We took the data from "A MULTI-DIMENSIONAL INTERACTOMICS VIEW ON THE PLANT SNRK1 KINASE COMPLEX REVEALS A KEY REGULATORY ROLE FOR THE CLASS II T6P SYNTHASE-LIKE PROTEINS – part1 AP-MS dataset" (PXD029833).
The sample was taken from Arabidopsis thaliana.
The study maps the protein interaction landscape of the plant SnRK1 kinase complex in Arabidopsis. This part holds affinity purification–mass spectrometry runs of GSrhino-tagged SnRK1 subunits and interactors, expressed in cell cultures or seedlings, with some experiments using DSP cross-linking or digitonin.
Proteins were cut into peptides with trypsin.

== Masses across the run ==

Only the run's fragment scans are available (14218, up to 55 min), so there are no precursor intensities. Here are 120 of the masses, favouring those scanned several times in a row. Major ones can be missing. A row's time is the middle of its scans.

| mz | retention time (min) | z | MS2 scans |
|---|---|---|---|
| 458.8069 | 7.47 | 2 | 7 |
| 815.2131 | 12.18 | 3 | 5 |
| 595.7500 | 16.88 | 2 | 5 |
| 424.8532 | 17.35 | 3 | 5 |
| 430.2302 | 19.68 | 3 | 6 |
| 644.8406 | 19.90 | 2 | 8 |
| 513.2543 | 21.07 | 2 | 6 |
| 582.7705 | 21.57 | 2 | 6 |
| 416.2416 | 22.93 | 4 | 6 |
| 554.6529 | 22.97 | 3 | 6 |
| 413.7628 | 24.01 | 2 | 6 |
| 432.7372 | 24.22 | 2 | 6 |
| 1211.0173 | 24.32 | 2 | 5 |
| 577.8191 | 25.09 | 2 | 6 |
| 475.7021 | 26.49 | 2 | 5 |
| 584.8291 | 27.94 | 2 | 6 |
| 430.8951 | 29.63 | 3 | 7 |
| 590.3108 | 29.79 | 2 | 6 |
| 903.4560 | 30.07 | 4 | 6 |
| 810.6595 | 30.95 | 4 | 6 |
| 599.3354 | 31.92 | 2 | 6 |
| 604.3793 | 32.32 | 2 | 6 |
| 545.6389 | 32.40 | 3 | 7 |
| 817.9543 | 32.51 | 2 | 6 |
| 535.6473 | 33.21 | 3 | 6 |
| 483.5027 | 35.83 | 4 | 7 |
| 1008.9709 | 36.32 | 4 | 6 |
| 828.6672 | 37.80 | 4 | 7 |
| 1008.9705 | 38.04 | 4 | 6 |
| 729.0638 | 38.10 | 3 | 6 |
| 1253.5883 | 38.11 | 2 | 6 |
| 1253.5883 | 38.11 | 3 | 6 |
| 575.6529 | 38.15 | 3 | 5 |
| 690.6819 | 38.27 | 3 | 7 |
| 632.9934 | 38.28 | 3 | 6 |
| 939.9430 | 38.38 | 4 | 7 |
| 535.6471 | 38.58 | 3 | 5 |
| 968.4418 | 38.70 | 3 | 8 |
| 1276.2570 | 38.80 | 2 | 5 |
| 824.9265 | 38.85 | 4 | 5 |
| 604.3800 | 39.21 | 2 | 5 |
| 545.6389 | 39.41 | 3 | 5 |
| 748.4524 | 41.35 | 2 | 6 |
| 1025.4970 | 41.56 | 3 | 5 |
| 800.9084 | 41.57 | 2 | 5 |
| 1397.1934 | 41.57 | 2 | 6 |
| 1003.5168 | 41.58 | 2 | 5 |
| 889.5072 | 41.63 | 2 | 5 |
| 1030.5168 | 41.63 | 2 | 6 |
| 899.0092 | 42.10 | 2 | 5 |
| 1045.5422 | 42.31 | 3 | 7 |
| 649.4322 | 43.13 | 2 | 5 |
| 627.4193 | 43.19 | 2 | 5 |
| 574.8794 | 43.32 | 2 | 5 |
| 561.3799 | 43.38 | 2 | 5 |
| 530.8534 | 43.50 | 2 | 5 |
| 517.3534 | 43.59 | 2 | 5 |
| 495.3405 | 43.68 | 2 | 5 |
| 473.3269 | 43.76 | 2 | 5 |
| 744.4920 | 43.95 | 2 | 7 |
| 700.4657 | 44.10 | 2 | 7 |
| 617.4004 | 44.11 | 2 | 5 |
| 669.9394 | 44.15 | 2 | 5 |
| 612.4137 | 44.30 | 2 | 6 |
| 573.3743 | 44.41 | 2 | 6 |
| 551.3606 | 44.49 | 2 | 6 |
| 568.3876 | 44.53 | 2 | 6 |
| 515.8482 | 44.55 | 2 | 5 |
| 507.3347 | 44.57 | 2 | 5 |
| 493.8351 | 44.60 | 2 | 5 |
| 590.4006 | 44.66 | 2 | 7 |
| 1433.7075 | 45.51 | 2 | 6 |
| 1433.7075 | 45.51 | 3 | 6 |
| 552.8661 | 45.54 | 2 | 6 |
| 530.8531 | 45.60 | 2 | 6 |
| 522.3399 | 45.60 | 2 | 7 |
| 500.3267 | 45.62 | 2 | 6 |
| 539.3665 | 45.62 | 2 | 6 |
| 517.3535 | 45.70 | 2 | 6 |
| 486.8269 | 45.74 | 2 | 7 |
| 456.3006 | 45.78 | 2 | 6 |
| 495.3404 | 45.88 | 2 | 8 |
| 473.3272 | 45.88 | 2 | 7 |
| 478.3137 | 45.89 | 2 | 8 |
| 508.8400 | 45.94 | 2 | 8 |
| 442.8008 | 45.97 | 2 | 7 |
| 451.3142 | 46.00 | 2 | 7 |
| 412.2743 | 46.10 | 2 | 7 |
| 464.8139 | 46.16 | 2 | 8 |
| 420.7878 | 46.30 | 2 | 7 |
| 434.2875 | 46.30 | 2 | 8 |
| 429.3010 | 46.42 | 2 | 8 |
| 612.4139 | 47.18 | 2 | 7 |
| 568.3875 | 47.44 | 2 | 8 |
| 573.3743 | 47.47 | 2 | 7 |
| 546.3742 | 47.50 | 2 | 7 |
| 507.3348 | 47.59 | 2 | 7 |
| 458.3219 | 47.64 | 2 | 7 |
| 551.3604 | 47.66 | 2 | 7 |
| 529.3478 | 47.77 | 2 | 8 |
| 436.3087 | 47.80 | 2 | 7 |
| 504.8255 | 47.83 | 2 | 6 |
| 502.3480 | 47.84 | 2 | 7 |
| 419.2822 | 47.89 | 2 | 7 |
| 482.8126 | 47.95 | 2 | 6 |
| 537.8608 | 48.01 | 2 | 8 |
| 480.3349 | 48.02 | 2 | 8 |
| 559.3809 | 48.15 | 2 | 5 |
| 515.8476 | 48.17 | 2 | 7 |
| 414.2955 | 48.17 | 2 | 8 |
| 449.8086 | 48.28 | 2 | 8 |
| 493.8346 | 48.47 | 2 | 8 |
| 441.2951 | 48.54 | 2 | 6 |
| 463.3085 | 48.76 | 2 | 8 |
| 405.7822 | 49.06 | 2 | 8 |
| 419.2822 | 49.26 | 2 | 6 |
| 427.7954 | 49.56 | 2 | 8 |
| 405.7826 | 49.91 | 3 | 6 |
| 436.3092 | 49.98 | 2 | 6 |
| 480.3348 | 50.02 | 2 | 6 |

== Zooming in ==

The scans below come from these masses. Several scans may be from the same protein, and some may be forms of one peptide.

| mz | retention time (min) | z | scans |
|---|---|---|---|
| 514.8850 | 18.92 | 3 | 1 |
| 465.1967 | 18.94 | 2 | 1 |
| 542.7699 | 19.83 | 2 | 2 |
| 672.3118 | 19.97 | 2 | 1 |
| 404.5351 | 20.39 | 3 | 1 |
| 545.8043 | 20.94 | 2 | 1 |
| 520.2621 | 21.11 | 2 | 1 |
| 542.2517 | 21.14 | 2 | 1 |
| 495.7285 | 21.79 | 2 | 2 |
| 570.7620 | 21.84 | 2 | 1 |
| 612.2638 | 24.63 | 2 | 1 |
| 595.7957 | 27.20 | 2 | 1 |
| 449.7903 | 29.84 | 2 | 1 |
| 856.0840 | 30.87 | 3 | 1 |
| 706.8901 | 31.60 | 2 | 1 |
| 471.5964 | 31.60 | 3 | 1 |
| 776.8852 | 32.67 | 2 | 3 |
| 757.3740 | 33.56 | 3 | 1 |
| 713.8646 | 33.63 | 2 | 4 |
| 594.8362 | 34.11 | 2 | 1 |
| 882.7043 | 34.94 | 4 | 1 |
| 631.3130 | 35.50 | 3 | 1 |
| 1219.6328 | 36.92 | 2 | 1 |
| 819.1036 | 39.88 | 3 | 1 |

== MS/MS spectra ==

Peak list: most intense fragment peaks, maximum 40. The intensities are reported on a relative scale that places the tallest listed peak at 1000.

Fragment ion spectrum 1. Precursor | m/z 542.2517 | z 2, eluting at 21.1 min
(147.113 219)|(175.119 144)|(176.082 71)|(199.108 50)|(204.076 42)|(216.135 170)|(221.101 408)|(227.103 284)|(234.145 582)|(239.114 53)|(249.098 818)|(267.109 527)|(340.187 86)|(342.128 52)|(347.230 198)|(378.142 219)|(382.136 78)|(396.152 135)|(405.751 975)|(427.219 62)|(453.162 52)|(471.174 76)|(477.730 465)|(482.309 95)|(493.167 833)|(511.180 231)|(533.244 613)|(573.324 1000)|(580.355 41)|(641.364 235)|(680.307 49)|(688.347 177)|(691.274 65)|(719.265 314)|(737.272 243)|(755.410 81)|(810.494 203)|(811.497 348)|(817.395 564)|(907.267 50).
Assignments:
y(1) 147.113
internal PE-CO 199.108
y(2)-H2O 216.135
internal PE 227.103
y(2) 234.145
a(2) 239.114
b(2)-H2O 249.098
b(2) 267.109
internal PEI 340.187
internal EDP 342.128
y(3) 347.230
b(3)-H2O 378.142
internal HED 382.136
b(3) 396.152
internal PEIS 427.219
internal EDPE 471.174
y(8)²⁺ 477.730
b(4)-H2O 493.167
b(4) 511.180
prec-H2O²⁺ 533.244
y(5) 573.324
y(6) 688.347
b(6)-H2O 719.265
b(6) 737.272
y(7) 817.395
Best hit: EHEDPEISK (confidence 99%)
Source protein: Small acidic protein-like domain-containing protein (C24_LOCUS15931, A0A5S9XLF1)

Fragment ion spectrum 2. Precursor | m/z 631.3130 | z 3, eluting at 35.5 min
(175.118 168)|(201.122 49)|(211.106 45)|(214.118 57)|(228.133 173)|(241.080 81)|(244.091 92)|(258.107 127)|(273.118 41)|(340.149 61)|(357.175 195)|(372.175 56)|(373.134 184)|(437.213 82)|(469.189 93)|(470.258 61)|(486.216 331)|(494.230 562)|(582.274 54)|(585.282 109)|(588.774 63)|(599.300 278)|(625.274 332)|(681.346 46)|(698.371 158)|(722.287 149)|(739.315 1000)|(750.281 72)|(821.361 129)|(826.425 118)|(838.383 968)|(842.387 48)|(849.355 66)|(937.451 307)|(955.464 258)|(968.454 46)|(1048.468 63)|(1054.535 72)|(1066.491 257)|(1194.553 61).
Assignments:
y(1) 175.118
b(2)-NH3 211.106
internal VN 214.118
b(2) 228.133
internal NE 244.091
internal QE 258.107
y(2)-NH3 273.118
b(3)-NH3 340.149
b(3) 357.175
internal EEI 372.175
internal NEE 373.134
y(3) 437.213
b(4)-NH3 469.189
internal EIVQ 470.258
b(4) 486.216
y(4) 494.230
b(5)-NH3 582.274
y(10)-H2O²⁺ 588.774
b(5) 599.300
y(5) 625.274
b(6)-NH3 681.346
b(6) 698.371
y(6)-NH3 722.287
y(6) 739.315
y(7)-NH3 821.361
b(7) 826.425
y(7) 838.383
y(8) 937.451
b(8) 955.464
b(9) 1054.535
y(9) 1066.491
y(10) 1194.553
Best hit: INEEIVQEVVNMGFDR (confidence 99%)
Source protein: SNF1-related protein kinase catalytic subunit alpha KIN11 (KIN11, P92958)

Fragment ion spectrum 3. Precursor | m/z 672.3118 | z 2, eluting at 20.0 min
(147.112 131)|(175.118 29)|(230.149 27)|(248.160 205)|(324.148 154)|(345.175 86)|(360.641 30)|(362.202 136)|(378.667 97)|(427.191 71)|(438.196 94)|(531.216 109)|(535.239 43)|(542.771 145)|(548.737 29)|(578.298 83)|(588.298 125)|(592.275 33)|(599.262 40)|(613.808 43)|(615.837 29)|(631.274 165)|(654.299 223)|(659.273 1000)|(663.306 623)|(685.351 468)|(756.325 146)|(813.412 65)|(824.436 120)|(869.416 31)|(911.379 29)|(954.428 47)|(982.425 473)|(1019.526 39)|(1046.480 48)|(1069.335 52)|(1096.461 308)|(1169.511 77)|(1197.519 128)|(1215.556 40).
Assignments:
y(1) 147.112
y(2)-H2O 230.149
y(2) 248.160
y(3)-NH3 345.175
y(3) 362.202
b(8)²⁺ 378.667
b(9)²⁺ 427.191
internal PPEN 438.196
b(5) 531.216
y(10)²⁺ 542.771
b(11)²⁺ 548.737
y(5) 588.298
b(12)²⁺ 599.262
a(7) 631.274
b(7) 659.273
prec-H2O²⁺ 663.306
y(6) 685.351
b(8) 756.325
y(8) 813.412
a(10) 954.428
b(10) 982.425
b(11) 1096.461
a(12) 1169.511
b(12) 1197.519
Best hit: GSDRDGAPPENTK (confidence 99%)
Source protein: Nucleic acid-binding protein (MGN6.19, F4JXC2)

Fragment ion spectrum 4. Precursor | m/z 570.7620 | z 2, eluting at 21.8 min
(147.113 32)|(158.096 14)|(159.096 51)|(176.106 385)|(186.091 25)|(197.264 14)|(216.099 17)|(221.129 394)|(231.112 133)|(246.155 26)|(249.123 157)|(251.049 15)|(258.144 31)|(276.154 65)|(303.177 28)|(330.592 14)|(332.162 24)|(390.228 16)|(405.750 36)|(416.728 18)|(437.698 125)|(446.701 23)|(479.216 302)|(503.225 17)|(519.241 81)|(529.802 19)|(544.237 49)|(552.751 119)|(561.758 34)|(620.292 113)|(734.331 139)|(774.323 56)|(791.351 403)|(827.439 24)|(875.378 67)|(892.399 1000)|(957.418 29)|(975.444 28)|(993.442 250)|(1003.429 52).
Assignments:
y(1) 147.113
internal NT 216.099
a(2) 221.129
b(2)-H2O 231.112
b(2) 249.123
y(2)-H2O 258.144
y(2) 276.154
b(3)-H2O 332.162
y(8)-H2O²⁺ 437.698
y(8)²⁺ 446.701
b(5)-H2O 503.225
y(4) 519.241
prec-H2O²⁺ 561.758
y(5) 620.292
y(6) 734.331
y(7)-NH3 774.323
y(7) 791.351
y(8)-NH3 875.378
y(8) 892.399
y(9)-H2O 975.444
y(9) 993.442
Best hit: FTTGNTNEEK (confidence 99%)
Source protein: Small acidic protein-like domain-containing protein (C24_LOCUS15931, A0A5S9XLF1)

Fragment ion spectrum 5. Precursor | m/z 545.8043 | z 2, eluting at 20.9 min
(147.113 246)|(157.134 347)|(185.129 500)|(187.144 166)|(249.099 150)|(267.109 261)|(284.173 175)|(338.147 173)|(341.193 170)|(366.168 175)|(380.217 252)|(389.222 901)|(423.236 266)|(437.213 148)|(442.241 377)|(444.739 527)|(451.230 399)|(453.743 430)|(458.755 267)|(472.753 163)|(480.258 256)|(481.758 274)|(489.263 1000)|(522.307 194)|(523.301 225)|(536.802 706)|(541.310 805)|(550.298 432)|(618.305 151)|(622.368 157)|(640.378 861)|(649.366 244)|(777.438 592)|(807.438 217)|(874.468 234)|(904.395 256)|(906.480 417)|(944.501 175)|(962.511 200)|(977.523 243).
Assignments:
y(1) 147.113
a(2) 157.134
b(2) 185.129
internal EH-H2O 249.099
internal EH 267.109
y(2) 284.173
internal AEH 338.147
y(3) 341.193
y(7)-H2O²⁺ 380.217
y(7)²⁺ 389.222
a(4) 423.236
internal AEHV 437.213
y(4) 442.241
y(8)-H2O²⁺ 444.739
b(4) 451.230
y(8)²⁺ 453.743
b(9)²⁺ 472.753
y(9)-H2O²⁺ 480.258
y(9)²⁺ 489.263
a(5) 522.307
y(5)-H2O 523.301
prec-H2O²⁺ 536.802
y(5) 541.310
b(5) 550.298
y(6)-H2O 622.368
y(6) 640.378
b(6) 649.366
y(7) 777.438
b(8) 807.438
y(8) 906.480
b(9) 944.501
y(9) 977.523
Best hit: IAEHVVTGHK (confidence 99%)
Source protein: SNF1-related protein kinase catalytic subunit alpha KIN11 (KIN11, P92958)

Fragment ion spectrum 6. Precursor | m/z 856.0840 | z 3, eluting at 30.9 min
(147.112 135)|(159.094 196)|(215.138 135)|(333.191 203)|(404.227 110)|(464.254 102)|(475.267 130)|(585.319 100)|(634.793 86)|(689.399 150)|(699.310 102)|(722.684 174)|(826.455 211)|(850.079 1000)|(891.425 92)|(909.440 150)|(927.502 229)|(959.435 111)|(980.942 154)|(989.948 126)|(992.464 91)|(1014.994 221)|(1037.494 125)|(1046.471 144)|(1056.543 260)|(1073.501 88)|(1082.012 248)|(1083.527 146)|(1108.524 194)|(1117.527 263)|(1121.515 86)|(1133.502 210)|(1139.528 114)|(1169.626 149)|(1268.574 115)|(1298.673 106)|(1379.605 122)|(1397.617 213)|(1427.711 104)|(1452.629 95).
Assignments:
y(1) 147.112
W immonium 159.094
a(2) 215.138
y(2) 333.191
y(3) 404.227
y(8)²⁺ 464.254
y(4) 475.267
y(10)²⁺ 585.319
b(12)²⁺ 634.793
y(6) 689.399
b(13)²⁺ 699.310
y(7) 826.455
prec-H2O³⁺ 850.079
b(9)-H2O 891.425
b(9) 909.440
y(8) 927.502
b(18)-H2O²⁺ 980.942
b(18)²⁺ 989.948
y(18)²⁺ 1014.994
b(19)-H2O²⁺ 1037.494
y(9) 1056.543
b(20)-NH3²⁺ 1073.501
b(20)²⁺ 1082.012
y(19)²⁺ 1083.527
b(21)-H2O²⁺ 1108.524
b(21)²⁺ 1117.527
b(11)-H2O 1121.515
b(11) 1139.528
y(10) 1169.626
b(12) 1268.574
y(11) 1298.673
b(13)-H2O 1379.605
b(13) 1397.617
y(12) 1427.711
Best hit: ELGTHGSNLTEEELETHTIAAWK (confidence 99%)
Source protein: Sucrose nonfermenting 4-like protein (SNF4, Q944A6)

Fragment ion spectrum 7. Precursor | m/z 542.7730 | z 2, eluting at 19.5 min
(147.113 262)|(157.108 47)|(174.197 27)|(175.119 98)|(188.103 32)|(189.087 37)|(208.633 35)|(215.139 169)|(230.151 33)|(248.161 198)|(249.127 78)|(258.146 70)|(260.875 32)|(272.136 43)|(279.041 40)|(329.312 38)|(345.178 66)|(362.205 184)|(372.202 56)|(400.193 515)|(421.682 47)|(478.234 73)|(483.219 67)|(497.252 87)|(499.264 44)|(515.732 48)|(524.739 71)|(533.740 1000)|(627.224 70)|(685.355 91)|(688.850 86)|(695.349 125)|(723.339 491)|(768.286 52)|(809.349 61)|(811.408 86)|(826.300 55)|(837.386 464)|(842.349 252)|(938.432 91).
Relative to scan 3, this peptide measures about 259.08 Da lighter. Shared peaks include scan 3's y(1), y(2), y(3) and y(6). Moved by the same mass, divided by the ion's charge: that scan's b(5) to 272.136 (b(2) here), b(7) to 400.193 (b(4) here), b(8) to 497.252 (b(5) here), b(8)²⁺ to 249.127 (b(5)²⁺ here), b(10) to 723.339 (b(7) here).
Assignments:
y(1) 147.113
y(2)-H2O 230.151
y(2) 248.161
b(5)²⁺ 249.127
b(2) 272.136
y(3)-NH3 345.178
y(3) 362.205
a(4) 372.202
b(4) 400.193
b(5) 497.252
y(6) 685.355
a(7) 695.349
b(7) 723.339
b(8) 837.386
b(9) 938.432
Best hit: RDGAPPENTK (confidence 99%)
Source protein: Nucleic acid-binding protein (MGN6.19, F4JXC2)

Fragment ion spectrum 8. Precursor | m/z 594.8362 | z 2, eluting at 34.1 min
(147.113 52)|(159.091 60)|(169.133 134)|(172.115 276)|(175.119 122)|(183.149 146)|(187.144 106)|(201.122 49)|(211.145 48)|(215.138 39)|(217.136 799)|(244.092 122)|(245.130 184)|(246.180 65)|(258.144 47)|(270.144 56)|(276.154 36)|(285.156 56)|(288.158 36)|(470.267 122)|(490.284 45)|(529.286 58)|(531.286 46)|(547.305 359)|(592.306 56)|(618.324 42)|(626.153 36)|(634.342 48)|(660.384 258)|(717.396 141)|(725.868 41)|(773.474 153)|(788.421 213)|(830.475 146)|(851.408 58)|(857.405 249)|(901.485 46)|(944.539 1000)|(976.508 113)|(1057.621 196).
Assignments:
y(1) 147.113
internal TL-CO 187.144
internal TL 215.138
a(2) 217.136
b(2) 245.130
y(2)-H2O 258.144
y(2) 276.154
internal LGN 285.156
y(4) 490.284
y(5) 547.305
y(6) 660.384
y(7) 773.474
y(9) 944.539
y(10) 1057.621
Best hit: MLGNLLGTLEK (confidence 99%)
Source protein: Pinin/SDK/MemA protein domain-containing protein (At1g15200, A0A654E9Y9)

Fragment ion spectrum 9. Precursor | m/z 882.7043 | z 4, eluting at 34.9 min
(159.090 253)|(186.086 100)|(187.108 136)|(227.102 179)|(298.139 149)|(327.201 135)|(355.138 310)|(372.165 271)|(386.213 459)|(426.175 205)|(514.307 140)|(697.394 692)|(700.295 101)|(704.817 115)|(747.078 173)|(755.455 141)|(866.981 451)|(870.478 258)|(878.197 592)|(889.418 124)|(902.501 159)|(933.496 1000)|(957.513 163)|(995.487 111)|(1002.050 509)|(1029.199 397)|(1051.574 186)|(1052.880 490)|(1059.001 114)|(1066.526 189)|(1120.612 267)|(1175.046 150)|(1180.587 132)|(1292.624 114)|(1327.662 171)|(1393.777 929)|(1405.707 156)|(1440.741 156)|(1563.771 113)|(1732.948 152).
Assignments:
W immonium 159.090
b(2) 186.086
internal PE 227.102
internal APE 298.139
b(3)-NH3 355.138
b(3) 372.165
y(4) 386.213
b(4)-NH3 426.175
y(5) 514.307
y(13)²⁺ 697.394
b(13)-H2O²⁺ 704.817
y(22)³⁺ 747.078
y(7) 755.455
y(16)²⁺ 866.981
y(8) 870.478
prec-H2O⁴⁺ 878.197
b(18)-H2O²⁺ 889.418
y(17)²⁺ 902.501
y(27)³⁺ 933.496
y(20)²⁺ 1002.050
y(30)³⁺ 1029.199
y(21)²⁺ 1051.574
y(31)³⁺ 1052.880
b(21)-H2O²⁺ 1059.001
y(13) 1393.777
y(16) 1732.948
Best hit: QGWAESAPYDAIHVGAAAPEIPEALIDQLKPGGR (confidence 90%)
Source protein: a variant or close relative of Protein-L-isoaspartate O-methyltransferase 1 (PIMT1, Q42539)

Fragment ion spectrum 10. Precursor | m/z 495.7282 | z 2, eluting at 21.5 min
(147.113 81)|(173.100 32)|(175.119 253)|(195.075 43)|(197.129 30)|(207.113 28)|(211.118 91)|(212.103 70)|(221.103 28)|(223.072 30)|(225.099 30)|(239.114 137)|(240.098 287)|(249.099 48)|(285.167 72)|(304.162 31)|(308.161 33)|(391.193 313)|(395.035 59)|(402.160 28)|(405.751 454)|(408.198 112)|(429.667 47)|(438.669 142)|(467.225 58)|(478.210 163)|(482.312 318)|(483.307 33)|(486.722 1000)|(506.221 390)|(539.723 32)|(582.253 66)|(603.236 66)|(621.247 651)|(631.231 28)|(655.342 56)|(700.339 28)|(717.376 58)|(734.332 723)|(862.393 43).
Assignments:
y(1) 175.119
b(2)-H2O 239.114
b(2)-NH3 240.098
y(2) 304.162
y(3) 391.193
b(4)-H2O 467.225
prec-H2O²⁺ 486.722
y(4) 506.221
b(5)-H2O 582.253
y(5)-H2O 603.236
y(5) 621.247
y(6) 734.332
y(7) 862.393
Best hit: QQLDDSER (confidence 99%)
Source protein: Guanylate-binding family protein (GBPL3, F4KG14)

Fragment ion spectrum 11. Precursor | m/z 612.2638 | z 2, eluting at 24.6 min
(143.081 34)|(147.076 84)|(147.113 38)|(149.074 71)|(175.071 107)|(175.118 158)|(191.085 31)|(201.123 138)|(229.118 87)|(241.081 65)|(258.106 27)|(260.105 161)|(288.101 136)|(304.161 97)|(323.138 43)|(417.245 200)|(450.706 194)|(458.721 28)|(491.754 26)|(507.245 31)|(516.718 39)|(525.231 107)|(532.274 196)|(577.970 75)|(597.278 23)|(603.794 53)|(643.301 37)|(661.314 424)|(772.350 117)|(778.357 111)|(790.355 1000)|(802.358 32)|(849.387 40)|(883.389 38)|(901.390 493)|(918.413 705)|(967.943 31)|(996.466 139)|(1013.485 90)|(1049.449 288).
Assignments:
a(2) 147.076
b(2) 175.071
y(1) 175.118
internal DL-CO 201.123
internal DL 229.118
internal QE 258.106
internal MQ 260.105
b(3)-H2O 288.101
y(2) 304.161
y(3) 417.245
y(7)-H2O²⁺ 450.706
y(8)-NH3²⁺ 516.718
y(8)²⁺ 525.231
y(4) 532.274
y(5)-H2O 643.301
y(5) 661.314
y(6)-H2O 772.350
y(6) 790.355
y(7)-NH3 901.390
y(7) 918.413
y(8) 1049.449
Best hit: SSMQEEDLER (confidence 99%)
Source protein: Small ribosomal subunit protein uS4m (RPS4, Q31708)

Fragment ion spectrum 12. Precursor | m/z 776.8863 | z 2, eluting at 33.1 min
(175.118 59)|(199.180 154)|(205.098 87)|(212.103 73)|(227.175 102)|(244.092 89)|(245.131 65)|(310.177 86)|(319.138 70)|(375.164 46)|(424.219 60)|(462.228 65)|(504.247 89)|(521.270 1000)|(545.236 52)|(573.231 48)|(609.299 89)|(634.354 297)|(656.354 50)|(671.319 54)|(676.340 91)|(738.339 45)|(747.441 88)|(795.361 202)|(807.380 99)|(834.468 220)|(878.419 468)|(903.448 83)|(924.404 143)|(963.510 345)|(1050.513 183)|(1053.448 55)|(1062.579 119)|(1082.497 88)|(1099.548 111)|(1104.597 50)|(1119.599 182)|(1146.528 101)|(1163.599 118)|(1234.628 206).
Assignments:
internal IL-CO 199.180
b(2) 205.098
internal PN 212.103
internal IL 227.175
y(2) 310.177
b(3) 319.138
internal PNY 375.164
y(3) 424.219
y(4)-NH3 504.247
y(4) 521.270
b(6)-NH3 573.231
y(11)-NH3²⁺ 609.299
y(5) 634.354
y(6) 747.441
y(7) 834.468
y(8) 963.510
y(9) 1062.579
y(10) 1119.599
y(11) 1234.628
Best hit: FGNN(deam)GVESILPNYK (confidence 99%)
Source protein: SNF1-related protein kinase catalytic subunit alpha KIN11 (KIN11, P92958)

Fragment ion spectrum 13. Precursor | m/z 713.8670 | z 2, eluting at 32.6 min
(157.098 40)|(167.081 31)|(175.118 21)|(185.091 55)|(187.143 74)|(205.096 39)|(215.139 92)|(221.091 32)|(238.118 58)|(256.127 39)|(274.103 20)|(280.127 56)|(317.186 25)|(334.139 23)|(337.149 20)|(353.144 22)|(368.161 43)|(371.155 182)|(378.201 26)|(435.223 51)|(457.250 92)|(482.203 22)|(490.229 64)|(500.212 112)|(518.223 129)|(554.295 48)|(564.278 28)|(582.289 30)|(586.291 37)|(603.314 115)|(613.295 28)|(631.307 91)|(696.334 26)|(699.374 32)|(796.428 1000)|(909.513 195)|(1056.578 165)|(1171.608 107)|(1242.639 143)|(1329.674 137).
Assignments:
a(2) 157.098
b(2)-H2O 167.081
y(1) 175.118
b(2) 185.091
b(3)-H2O 238.118
b(3) 256.127
internal SAD 274.103
internal ADF 334.139
b(4)-H2O 353.144
b(4) 371.155
y(5) 457.250
a(5) 490.229
b(5)-H2O 500.212
b(5) 518.223
y(6) 586.291
a(6) 603.314
b(6)-H2O 613.295
b(6) 631.307
y(7) 699.374
y(8) 796.428
y(9) 909.513
y(10) 1056.578
y(11) 1171.608
y(12) 1242.639
y(13) 1329.674
Best hit: PSADFLPLEGGPAR (confidence 99%)
Source protein: AT5g04600/T32M21_200 (T32M21_200, Q9LZ65)

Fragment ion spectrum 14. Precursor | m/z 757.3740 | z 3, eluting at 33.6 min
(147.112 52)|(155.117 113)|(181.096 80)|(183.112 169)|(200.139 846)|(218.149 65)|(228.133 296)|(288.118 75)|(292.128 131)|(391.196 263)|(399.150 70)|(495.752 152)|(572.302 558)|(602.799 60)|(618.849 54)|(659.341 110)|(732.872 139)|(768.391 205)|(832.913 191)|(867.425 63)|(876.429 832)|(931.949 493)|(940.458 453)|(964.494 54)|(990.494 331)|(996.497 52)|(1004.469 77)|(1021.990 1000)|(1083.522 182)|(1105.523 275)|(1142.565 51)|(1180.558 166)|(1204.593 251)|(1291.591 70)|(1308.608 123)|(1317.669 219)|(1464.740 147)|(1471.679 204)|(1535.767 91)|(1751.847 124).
Assignments:
y(1) 147.112
b(2)-NH3 183.112
b(2) 200.139
internal ESA 288.118
b(6) 572.302
b(7) 659.341
b(16)²⁺ 768.391
b(17)²⁺ 832.913
b(18)-H2O²⁺ 867.425
b(18)²⁺ 876.429
b(16) 1535.767
b(18) 1751.847
Best hit: AKSN(deam)VASPPPKDGDGIESAVDSK (confidence 45%)
Source protein: WPP domain-containing protein 1 (WPP1, Q9FMH6), if the peptide is right

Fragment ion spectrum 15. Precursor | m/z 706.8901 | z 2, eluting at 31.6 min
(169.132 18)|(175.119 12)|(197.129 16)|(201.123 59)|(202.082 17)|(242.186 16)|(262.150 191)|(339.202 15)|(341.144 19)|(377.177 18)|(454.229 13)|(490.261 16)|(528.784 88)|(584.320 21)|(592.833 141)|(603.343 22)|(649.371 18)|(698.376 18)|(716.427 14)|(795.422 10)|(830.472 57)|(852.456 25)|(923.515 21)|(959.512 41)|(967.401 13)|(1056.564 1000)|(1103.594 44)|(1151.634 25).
Assignments:
y(1) 175.119
a(2) 201.123
internal LK 242.186
y(2) 262.150
b(3)-H2O 339.202
internal PEN 341.144
y(3) 377.177
internal PENL 454.229
y(4) 490.261
y(9)²⁺ 528.784
y(10)-NH3²⁺ 584.320
y(10)²⁺ 592.833
y(5) 603.343
y(11)²⁺ 649.371
prec-NH3²⁺ 698.376
y(6) 716.427
y(7) 830.472
b(8) 923.515
y(8) 959.512
y(9) 1056.564
b(10) 1151.634
Best hit: DLKPENLLLDSR (confidence 99%)
Source protein: SNF1-related protein kinase catalytic subunit alpha KIN11 (KIN11, P92958)

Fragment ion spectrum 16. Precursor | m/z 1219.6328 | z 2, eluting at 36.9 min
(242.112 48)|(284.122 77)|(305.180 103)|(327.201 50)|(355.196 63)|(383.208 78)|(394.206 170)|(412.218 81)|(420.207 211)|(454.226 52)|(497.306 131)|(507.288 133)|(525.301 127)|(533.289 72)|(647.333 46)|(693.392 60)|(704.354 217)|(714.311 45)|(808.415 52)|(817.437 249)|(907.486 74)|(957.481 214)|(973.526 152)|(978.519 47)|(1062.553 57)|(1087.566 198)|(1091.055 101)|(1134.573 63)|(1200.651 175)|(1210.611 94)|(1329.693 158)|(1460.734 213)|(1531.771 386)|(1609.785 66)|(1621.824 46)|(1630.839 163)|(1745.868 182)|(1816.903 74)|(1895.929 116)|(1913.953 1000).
Assignments:
internal SGP 242.112
internal PAD 284.122
y(3) 305.180
internal GVLG 327.201
internal LSGP 355.196
b(5)-H2O 394.206
b(5) 412.218
y(4) 420.207
internal PADVA 454.226
a(6) 497.306
b(6)-H2O 507.288
b(6) 525.301
y(5) 533.289
y(6) 647.333
b(8) 693.392
y(7) 704.354
b(9) 808.415
y(8) 817.437
b(10) 907.486
y(19)²⁺ 957.481
y(10) 973.526
b(11) 978.519
y(21)²⁺ 1062.553
y(11) 1087.566
y(22)²⁺ 1091.055
y(23)²⁺ 1134.573
y(12) 1200.651
y(13) 1329.693
y(14) 1460.734
y(15) 1531.771
b(17) 1621.824
y(16) 1630.839
y(17) 1745.868
y(18) 1816.903
y(19)-H2O 1895.929
y(19) 1913.953
Best hit: GLSGPLPADVAMELNGVLGNLN(deam)GTK (confidence 99%)
Source protein: SUPPRESSOR-OF-WHITE-APRICOT/SURP RNA-binding domain containing protein 1 (SWAP1, O49570)

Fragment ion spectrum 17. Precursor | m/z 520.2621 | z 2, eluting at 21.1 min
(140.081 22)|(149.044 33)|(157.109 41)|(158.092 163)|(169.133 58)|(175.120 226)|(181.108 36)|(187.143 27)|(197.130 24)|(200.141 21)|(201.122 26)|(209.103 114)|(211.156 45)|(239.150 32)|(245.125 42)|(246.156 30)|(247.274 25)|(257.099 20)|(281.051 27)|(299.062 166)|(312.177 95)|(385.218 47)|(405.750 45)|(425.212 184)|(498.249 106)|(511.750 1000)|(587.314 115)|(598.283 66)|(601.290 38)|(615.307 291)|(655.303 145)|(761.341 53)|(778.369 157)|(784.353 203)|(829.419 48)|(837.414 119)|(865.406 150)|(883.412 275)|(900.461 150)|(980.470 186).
Assignments:
y(1)-H2O 157.109
y(1)-NH3 158.092
y(1) 175.120
b(2)-NH3 239.150
y(2)-NH3 245.125
b(3) 385.218
y(3) 425.212
prec-NH3²⁺ 511.750
a(5) 587.314
b(5)-NH3 598.283
b(5) 615.307
y(5) 655.303
b(6)-NH3 761.341
b(6) 778.369
y(6) 784.353
b(7) 865.406
y(7) 883.412
Best hit: RVETEYSR (confidence 99%)
Source protein: Small acidic protein-like domain-containing protein (C24_LOCUS15931, A0A5S9XLF1)

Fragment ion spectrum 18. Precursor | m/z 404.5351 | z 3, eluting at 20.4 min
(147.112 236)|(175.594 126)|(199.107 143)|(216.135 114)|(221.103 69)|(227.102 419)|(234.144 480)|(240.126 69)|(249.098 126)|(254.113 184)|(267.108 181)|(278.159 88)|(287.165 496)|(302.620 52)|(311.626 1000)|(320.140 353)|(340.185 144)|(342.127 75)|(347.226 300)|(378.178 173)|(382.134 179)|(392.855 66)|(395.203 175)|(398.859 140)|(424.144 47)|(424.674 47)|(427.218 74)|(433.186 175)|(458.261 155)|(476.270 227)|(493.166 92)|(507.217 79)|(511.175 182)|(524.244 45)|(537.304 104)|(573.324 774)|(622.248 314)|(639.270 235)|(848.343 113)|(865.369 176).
Compared with scan 1, the neutral mass is about 128.09 Da heavier. Recurring here: that scan's y(1), y(2), y(3) and y(5). Shifted by that mass: that scan's b(2) to 395.203 (b(3) here), b(3) to 524.244 (b(4) here), b(4) to 639.270 (b(5) here), b(6) to 865.369 (b(7) here).
Assignments:
y(1) 147.112
internal PE-CO 199.107
y(2)-H2O 216.135
internal PE 227.102
y(2) 234.144
internal EH-H2O 249.098
b(4)-NH3²⁺ 254.113
internal EH 267.108
y(5)-H2O²⁺ 278.159
y(5)²⁺ 287.165
b(5)-NH3²⁺ 311.626
b(5)²⁺ 320.140
internal PEI 340.185
internal EDP 342.127
y(3) 347.226
b(3)-NH3 378.178
internal HED 382.134
b(3) 395.203
prec-NH3³⁺ 398.859
b(7)-NH3²⁺ 424.674
internal PEIS 427.218
b(7)²⁺ 433.186
y(4)-H2O 458.261
y(4) 476.270
b(4)-NH3 507.217
internal EHED 511.175
b(4) 524.244
y(5) 573.324
b(5)-NH3 622.248
b(5) 639.270
b(7)-NH3 848.343
b(7) 865.369
Best hit: KEHEDPEISK (confidence 99%)
Source protein: Small acidic protein-like domain-containing protein (C24_LOCUS15931, A0A5S9XLF1)

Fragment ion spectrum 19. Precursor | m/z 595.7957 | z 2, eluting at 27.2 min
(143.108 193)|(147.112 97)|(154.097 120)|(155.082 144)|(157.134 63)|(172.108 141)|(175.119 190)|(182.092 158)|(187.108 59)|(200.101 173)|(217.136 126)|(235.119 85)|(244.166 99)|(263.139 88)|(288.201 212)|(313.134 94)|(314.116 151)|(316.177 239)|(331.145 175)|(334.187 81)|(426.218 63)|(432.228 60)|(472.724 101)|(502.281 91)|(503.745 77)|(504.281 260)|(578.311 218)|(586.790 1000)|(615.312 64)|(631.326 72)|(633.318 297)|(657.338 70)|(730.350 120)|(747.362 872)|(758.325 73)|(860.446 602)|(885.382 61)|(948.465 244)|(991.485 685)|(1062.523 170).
Assignments:
a(2) 172.108
y(1) 175.119
b(2)-H2O 182.092
b(2) 200.101
y(2) 288.201
b(3)-H2O 313.134
b(3)-NH3 314.116
b(3) 331.145
b(4)-H2O 426.218
y(4) 504.281
prec-H2O²⁺ 586.790
y(5)-H2O 615.312
y(5) 633.318
y(6) 747.362
y(7) 860.446
b(8)-H2O 885.382
y(8) 991.485
y(9) 1062.523
Best hit: QAMLNESEIR (confidence 99%)
Source protein: Serine/threonine-protein phosphatase PP1 isozyme 2 (TOPP2, P48482)

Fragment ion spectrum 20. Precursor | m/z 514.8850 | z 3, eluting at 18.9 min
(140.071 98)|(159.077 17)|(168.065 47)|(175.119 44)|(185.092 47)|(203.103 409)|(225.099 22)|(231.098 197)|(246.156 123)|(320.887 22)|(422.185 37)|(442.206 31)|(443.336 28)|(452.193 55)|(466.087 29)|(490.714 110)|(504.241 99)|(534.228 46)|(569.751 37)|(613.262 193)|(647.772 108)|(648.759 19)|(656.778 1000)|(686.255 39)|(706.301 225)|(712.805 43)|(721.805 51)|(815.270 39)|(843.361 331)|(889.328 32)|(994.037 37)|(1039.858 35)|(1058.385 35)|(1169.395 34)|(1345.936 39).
Assignments:
internal SA 159.077
y(1) 175.119
a(2) 203.103
internal SH 225.099
b(2) 231.098
y(2) 246.156
y(7)²⁺ 422.185
y(8)²⁺ 490.714
y(4) 504.241
y(9)²⁺ 534.228
y(10)²⁺ 569.751
y(11)²⁺ 613.262
y(12)-H2O²⁺ 647.772
y(12)²⁺ 656.778
y(6) 706.301
y(7) 843.361
Best hit: TESSASHHSDEEAR (confidence 99%)
Source protein: Polyadenylate-binding protein-interacting protein 7 (CID7, O64843)

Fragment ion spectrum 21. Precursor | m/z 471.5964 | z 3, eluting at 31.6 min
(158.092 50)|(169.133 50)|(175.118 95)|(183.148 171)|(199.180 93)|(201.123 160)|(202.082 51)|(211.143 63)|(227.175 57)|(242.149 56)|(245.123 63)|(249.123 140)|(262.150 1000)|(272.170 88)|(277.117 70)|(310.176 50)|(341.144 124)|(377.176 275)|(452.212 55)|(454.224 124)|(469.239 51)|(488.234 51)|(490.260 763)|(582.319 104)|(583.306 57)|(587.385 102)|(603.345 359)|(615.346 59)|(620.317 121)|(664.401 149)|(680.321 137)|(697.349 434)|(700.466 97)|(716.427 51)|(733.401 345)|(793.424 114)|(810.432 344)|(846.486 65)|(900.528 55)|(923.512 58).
The same neutral mass as scan 15, in a different charge state and at about the same time. The peaks in common include scan 15's b(8), y(1), y(2), y(3), y(4), y(5) and y(6).
Assignments:
y(1)-NH3 158.092
y(1) 175.118
internal LL-CO 199.180
a(2) 201.123
internal LL 227.175
y(2)-NH3 245.123
y(2) 262.150
internal PEN 341.144
y(3) 377.176
internal PENL 454.224
internal KPEN 469.239
y(4) 490.260
b(5) 583.306
y(5) 603.345
b(6)-NH3 680.321
b(6) 697.349
y(6) 716.427
b(7) 810.432
b(8) 923.512
Best hit: DLKPENLLLDSR (confidence 99%)
Source protein: SNF1-related protein kinase catalytic subunit alpha KIN11 (KIN11, P92958)

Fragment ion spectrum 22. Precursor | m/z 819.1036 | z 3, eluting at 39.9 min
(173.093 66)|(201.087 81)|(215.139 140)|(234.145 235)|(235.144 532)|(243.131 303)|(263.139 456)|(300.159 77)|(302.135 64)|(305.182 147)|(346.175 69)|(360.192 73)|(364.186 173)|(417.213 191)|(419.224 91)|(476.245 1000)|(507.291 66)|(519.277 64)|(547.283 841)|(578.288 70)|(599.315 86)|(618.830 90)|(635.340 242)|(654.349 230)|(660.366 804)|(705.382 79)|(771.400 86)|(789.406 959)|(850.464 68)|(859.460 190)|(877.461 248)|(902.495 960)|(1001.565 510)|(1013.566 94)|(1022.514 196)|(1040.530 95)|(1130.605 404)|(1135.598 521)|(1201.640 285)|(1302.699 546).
Assignments:
internal TA 173.093
internal AE 201.087
internal LT 215.139
y(2) 234.145
a(2) 235.144
internal LE 243.131
b(2) 263.139
internal TAE 302.135
y(3) 305.182
b(3)-H2O 346.175
b(3) 364.186
b(4)-H2O 417.213
y(4) 419.224
y(5) 476.245
internal ILEY 519.277
y(6) 547.283
b(6) 635.340
y(7) 660.366
y(8)-H2O 771.400
y(8) 789.406
b(8)-H2O 859.460
b(8) 877.461
y(9) 902.495
y(10) 1001.565
b(9)-H2O 1022.514
b(9) 1040.530
y(11) 1130.605
b(10)-H2O 1135.598
y(12) 1201.640
y(13) 1302.699
Best hit: VYTASILEYLTAEVLELAGNASK (confidence 99%)
Source protein: Histone H2A variant 1 (H2AV, O23628) (or a close relative)

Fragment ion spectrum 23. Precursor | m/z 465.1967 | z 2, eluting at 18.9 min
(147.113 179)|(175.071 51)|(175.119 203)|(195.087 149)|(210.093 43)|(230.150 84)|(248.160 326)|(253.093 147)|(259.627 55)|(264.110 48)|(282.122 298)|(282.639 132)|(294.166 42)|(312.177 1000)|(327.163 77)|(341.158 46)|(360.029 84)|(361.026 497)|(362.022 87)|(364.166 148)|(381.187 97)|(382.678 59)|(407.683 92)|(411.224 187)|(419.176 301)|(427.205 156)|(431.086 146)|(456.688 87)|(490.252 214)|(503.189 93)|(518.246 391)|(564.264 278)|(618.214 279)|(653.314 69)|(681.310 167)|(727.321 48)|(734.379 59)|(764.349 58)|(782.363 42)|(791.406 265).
Assignments:
a(2) 175.071
y(1) 175.119
y(4)²⁺ 282.639
y(2)-H2O 294.166
y(2) 312.177
y(5)²⁺ 364.166
y(6)²⁺ 407.683
y(3) 427.205
prec-NH3²⁺ 456.688
b(4) 503.189
y(4) 564.264
b(5) 618.214
y(5) 727.321
Best hit: DSYHDHR (confidence 99%)
Source protein: Protein FLX-like 3 (FLXL3, Q9C717)

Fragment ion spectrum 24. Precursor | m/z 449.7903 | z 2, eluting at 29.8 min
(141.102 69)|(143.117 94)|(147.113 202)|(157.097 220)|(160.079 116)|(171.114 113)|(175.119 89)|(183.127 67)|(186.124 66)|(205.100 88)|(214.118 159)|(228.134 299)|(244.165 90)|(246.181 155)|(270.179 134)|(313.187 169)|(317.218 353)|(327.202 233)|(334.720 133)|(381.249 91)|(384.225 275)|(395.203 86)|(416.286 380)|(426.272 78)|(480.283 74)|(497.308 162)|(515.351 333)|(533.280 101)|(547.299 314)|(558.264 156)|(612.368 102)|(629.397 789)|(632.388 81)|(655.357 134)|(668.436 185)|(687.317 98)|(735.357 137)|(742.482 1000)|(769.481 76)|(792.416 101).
Assignments:
internal VA-CO 143.117
y(1) 147.113
b(2) 157.097
internal VA 171.114
internal NV-CO 186.124
internal NV 214.118
internal LN 228.134
y(2) 246.181
b(3) 270.179
internal NVV 313.187
y(3) 317.218
internal VLN 327.202
b(4) 384.225
y(4) 416.286
internal VLNV 426.272
y(5) 515.351
y(6)-NH3 612.368
y(6) 629.397
y(7) 742.482
Best hit: GVLNVVAVK (confidence 99%)
Source protein: Chaperonin 60 subunit alpha 1, chloroplastic (CPN60A1, P21238)

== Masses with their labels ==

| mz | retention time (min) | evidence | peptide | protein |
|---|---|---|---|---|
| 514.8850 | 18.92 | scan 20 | TESSASHHSDEEAR | CID7 |
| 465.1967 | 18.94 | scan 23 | DSYHDHR | FLXL3 |
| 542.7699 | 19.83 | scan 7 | RDGAPPENTK | MGN6.19 |
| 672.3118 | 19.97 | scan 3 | GSDRDGAPPENTK | MGN6.19 |
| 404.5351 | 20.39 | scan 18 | KEHEDPEISK | Small acidic protein-like domain-containing protein (A0A5S9XLF1) |
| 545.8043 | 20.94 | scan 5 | IAEHVVTGHK | KIN11 |
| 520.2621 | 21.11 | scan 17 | RVETEYSR | Small acidic protein-like domain-containing protein (A0A5S9XLF1) |
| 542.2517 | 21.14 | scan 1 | EHEDPEISK | Small acidic protein-like domain-containing protein (A0A5S9XLF1) |
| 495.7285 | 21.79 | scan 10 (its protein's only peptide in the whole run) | QQLDDSER | GBPL3 (rests on one peptide) |
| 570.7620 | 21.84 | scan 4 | FTTGNTNEEK | Small acidic protein-like domain-containing protein (A0A5S9XLF1) |
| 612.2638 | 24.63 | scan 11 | SSMQEEDLER | RPS4 |
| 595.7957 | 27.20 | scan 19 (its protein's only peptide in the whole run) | QAMLNESEIR | TOPP2 (rests on one peptide) |
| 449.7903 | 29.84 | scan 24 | GVLNVVAVK | CPN60A1 |
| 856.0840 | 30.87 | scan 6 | ELGTHGSNLTEEELETHTIAAWK | SNF4 |
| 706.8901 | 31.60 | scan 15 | DLKPENLLLDSR | KIN11 |
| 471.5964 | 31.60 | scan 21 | DLKPENLLLDSR | KIN11 |
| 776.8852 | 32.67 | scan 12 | FGNN(deam)GVESILPNYK | KIN11 |
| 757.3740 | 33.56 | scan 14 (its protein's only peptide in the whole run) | AKSN(deam)VASPPPKDGDGIESAVDSK (only a guess) | WPP1, if the peptide is right (rests on one peptide) |
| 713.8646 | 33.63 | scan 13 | PSADFLPLEGGPAR | AT5g04600/T32M21_200 (Q9LZ65) |
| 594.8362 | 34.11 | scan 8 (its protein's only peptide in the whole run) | MLGNLLGTLEK | Pinin/SDK/MemA protein domain-containing protein (A0A654E9Y9) (rests on one peptide) |
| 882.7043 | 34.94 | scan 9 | QGWAESAPYDAIHVGAAAPEIPEALIDQLKPGGR | a variant or close relative of PIMT1 |
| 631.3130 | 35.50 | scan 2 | INEEIVQEVVNMGFDR | KIN11 |
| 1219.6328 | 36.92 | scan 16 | GLSGPLPADVAMELNGVLGNLN(deam)GTK | SWAP1 |
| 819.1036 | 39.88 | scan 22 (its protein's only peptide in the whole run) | VYTASILEYLTAEVLELAGNASK | H2AV (or a close relative) (rests on one peptide) |

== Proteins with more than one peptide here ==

- Scans 1, 4, 17 and 18: 4 peptides of Small acidic protein-like domain-containing protein (C24_LOCUS15931, A0A5S9XLF1). These scans cover residues 182-189, 251-260 and 298-307 of its 436 residues.
- Scans 2, 5, 12, 15 and 21: 4 peptides of SNF1-related protein kinase catalytic subunit alpha KIN11 (KIN11, P92958). These scans cover residues 8-21, 36-45, 143-154 and 294-309 of its 512 residues.
- Scans 3 and 7: 2 peptides of Nucleic acid-binding protein (MGN6.19, F4JXC2). These scans cover residues 2-14 of its 351 residues.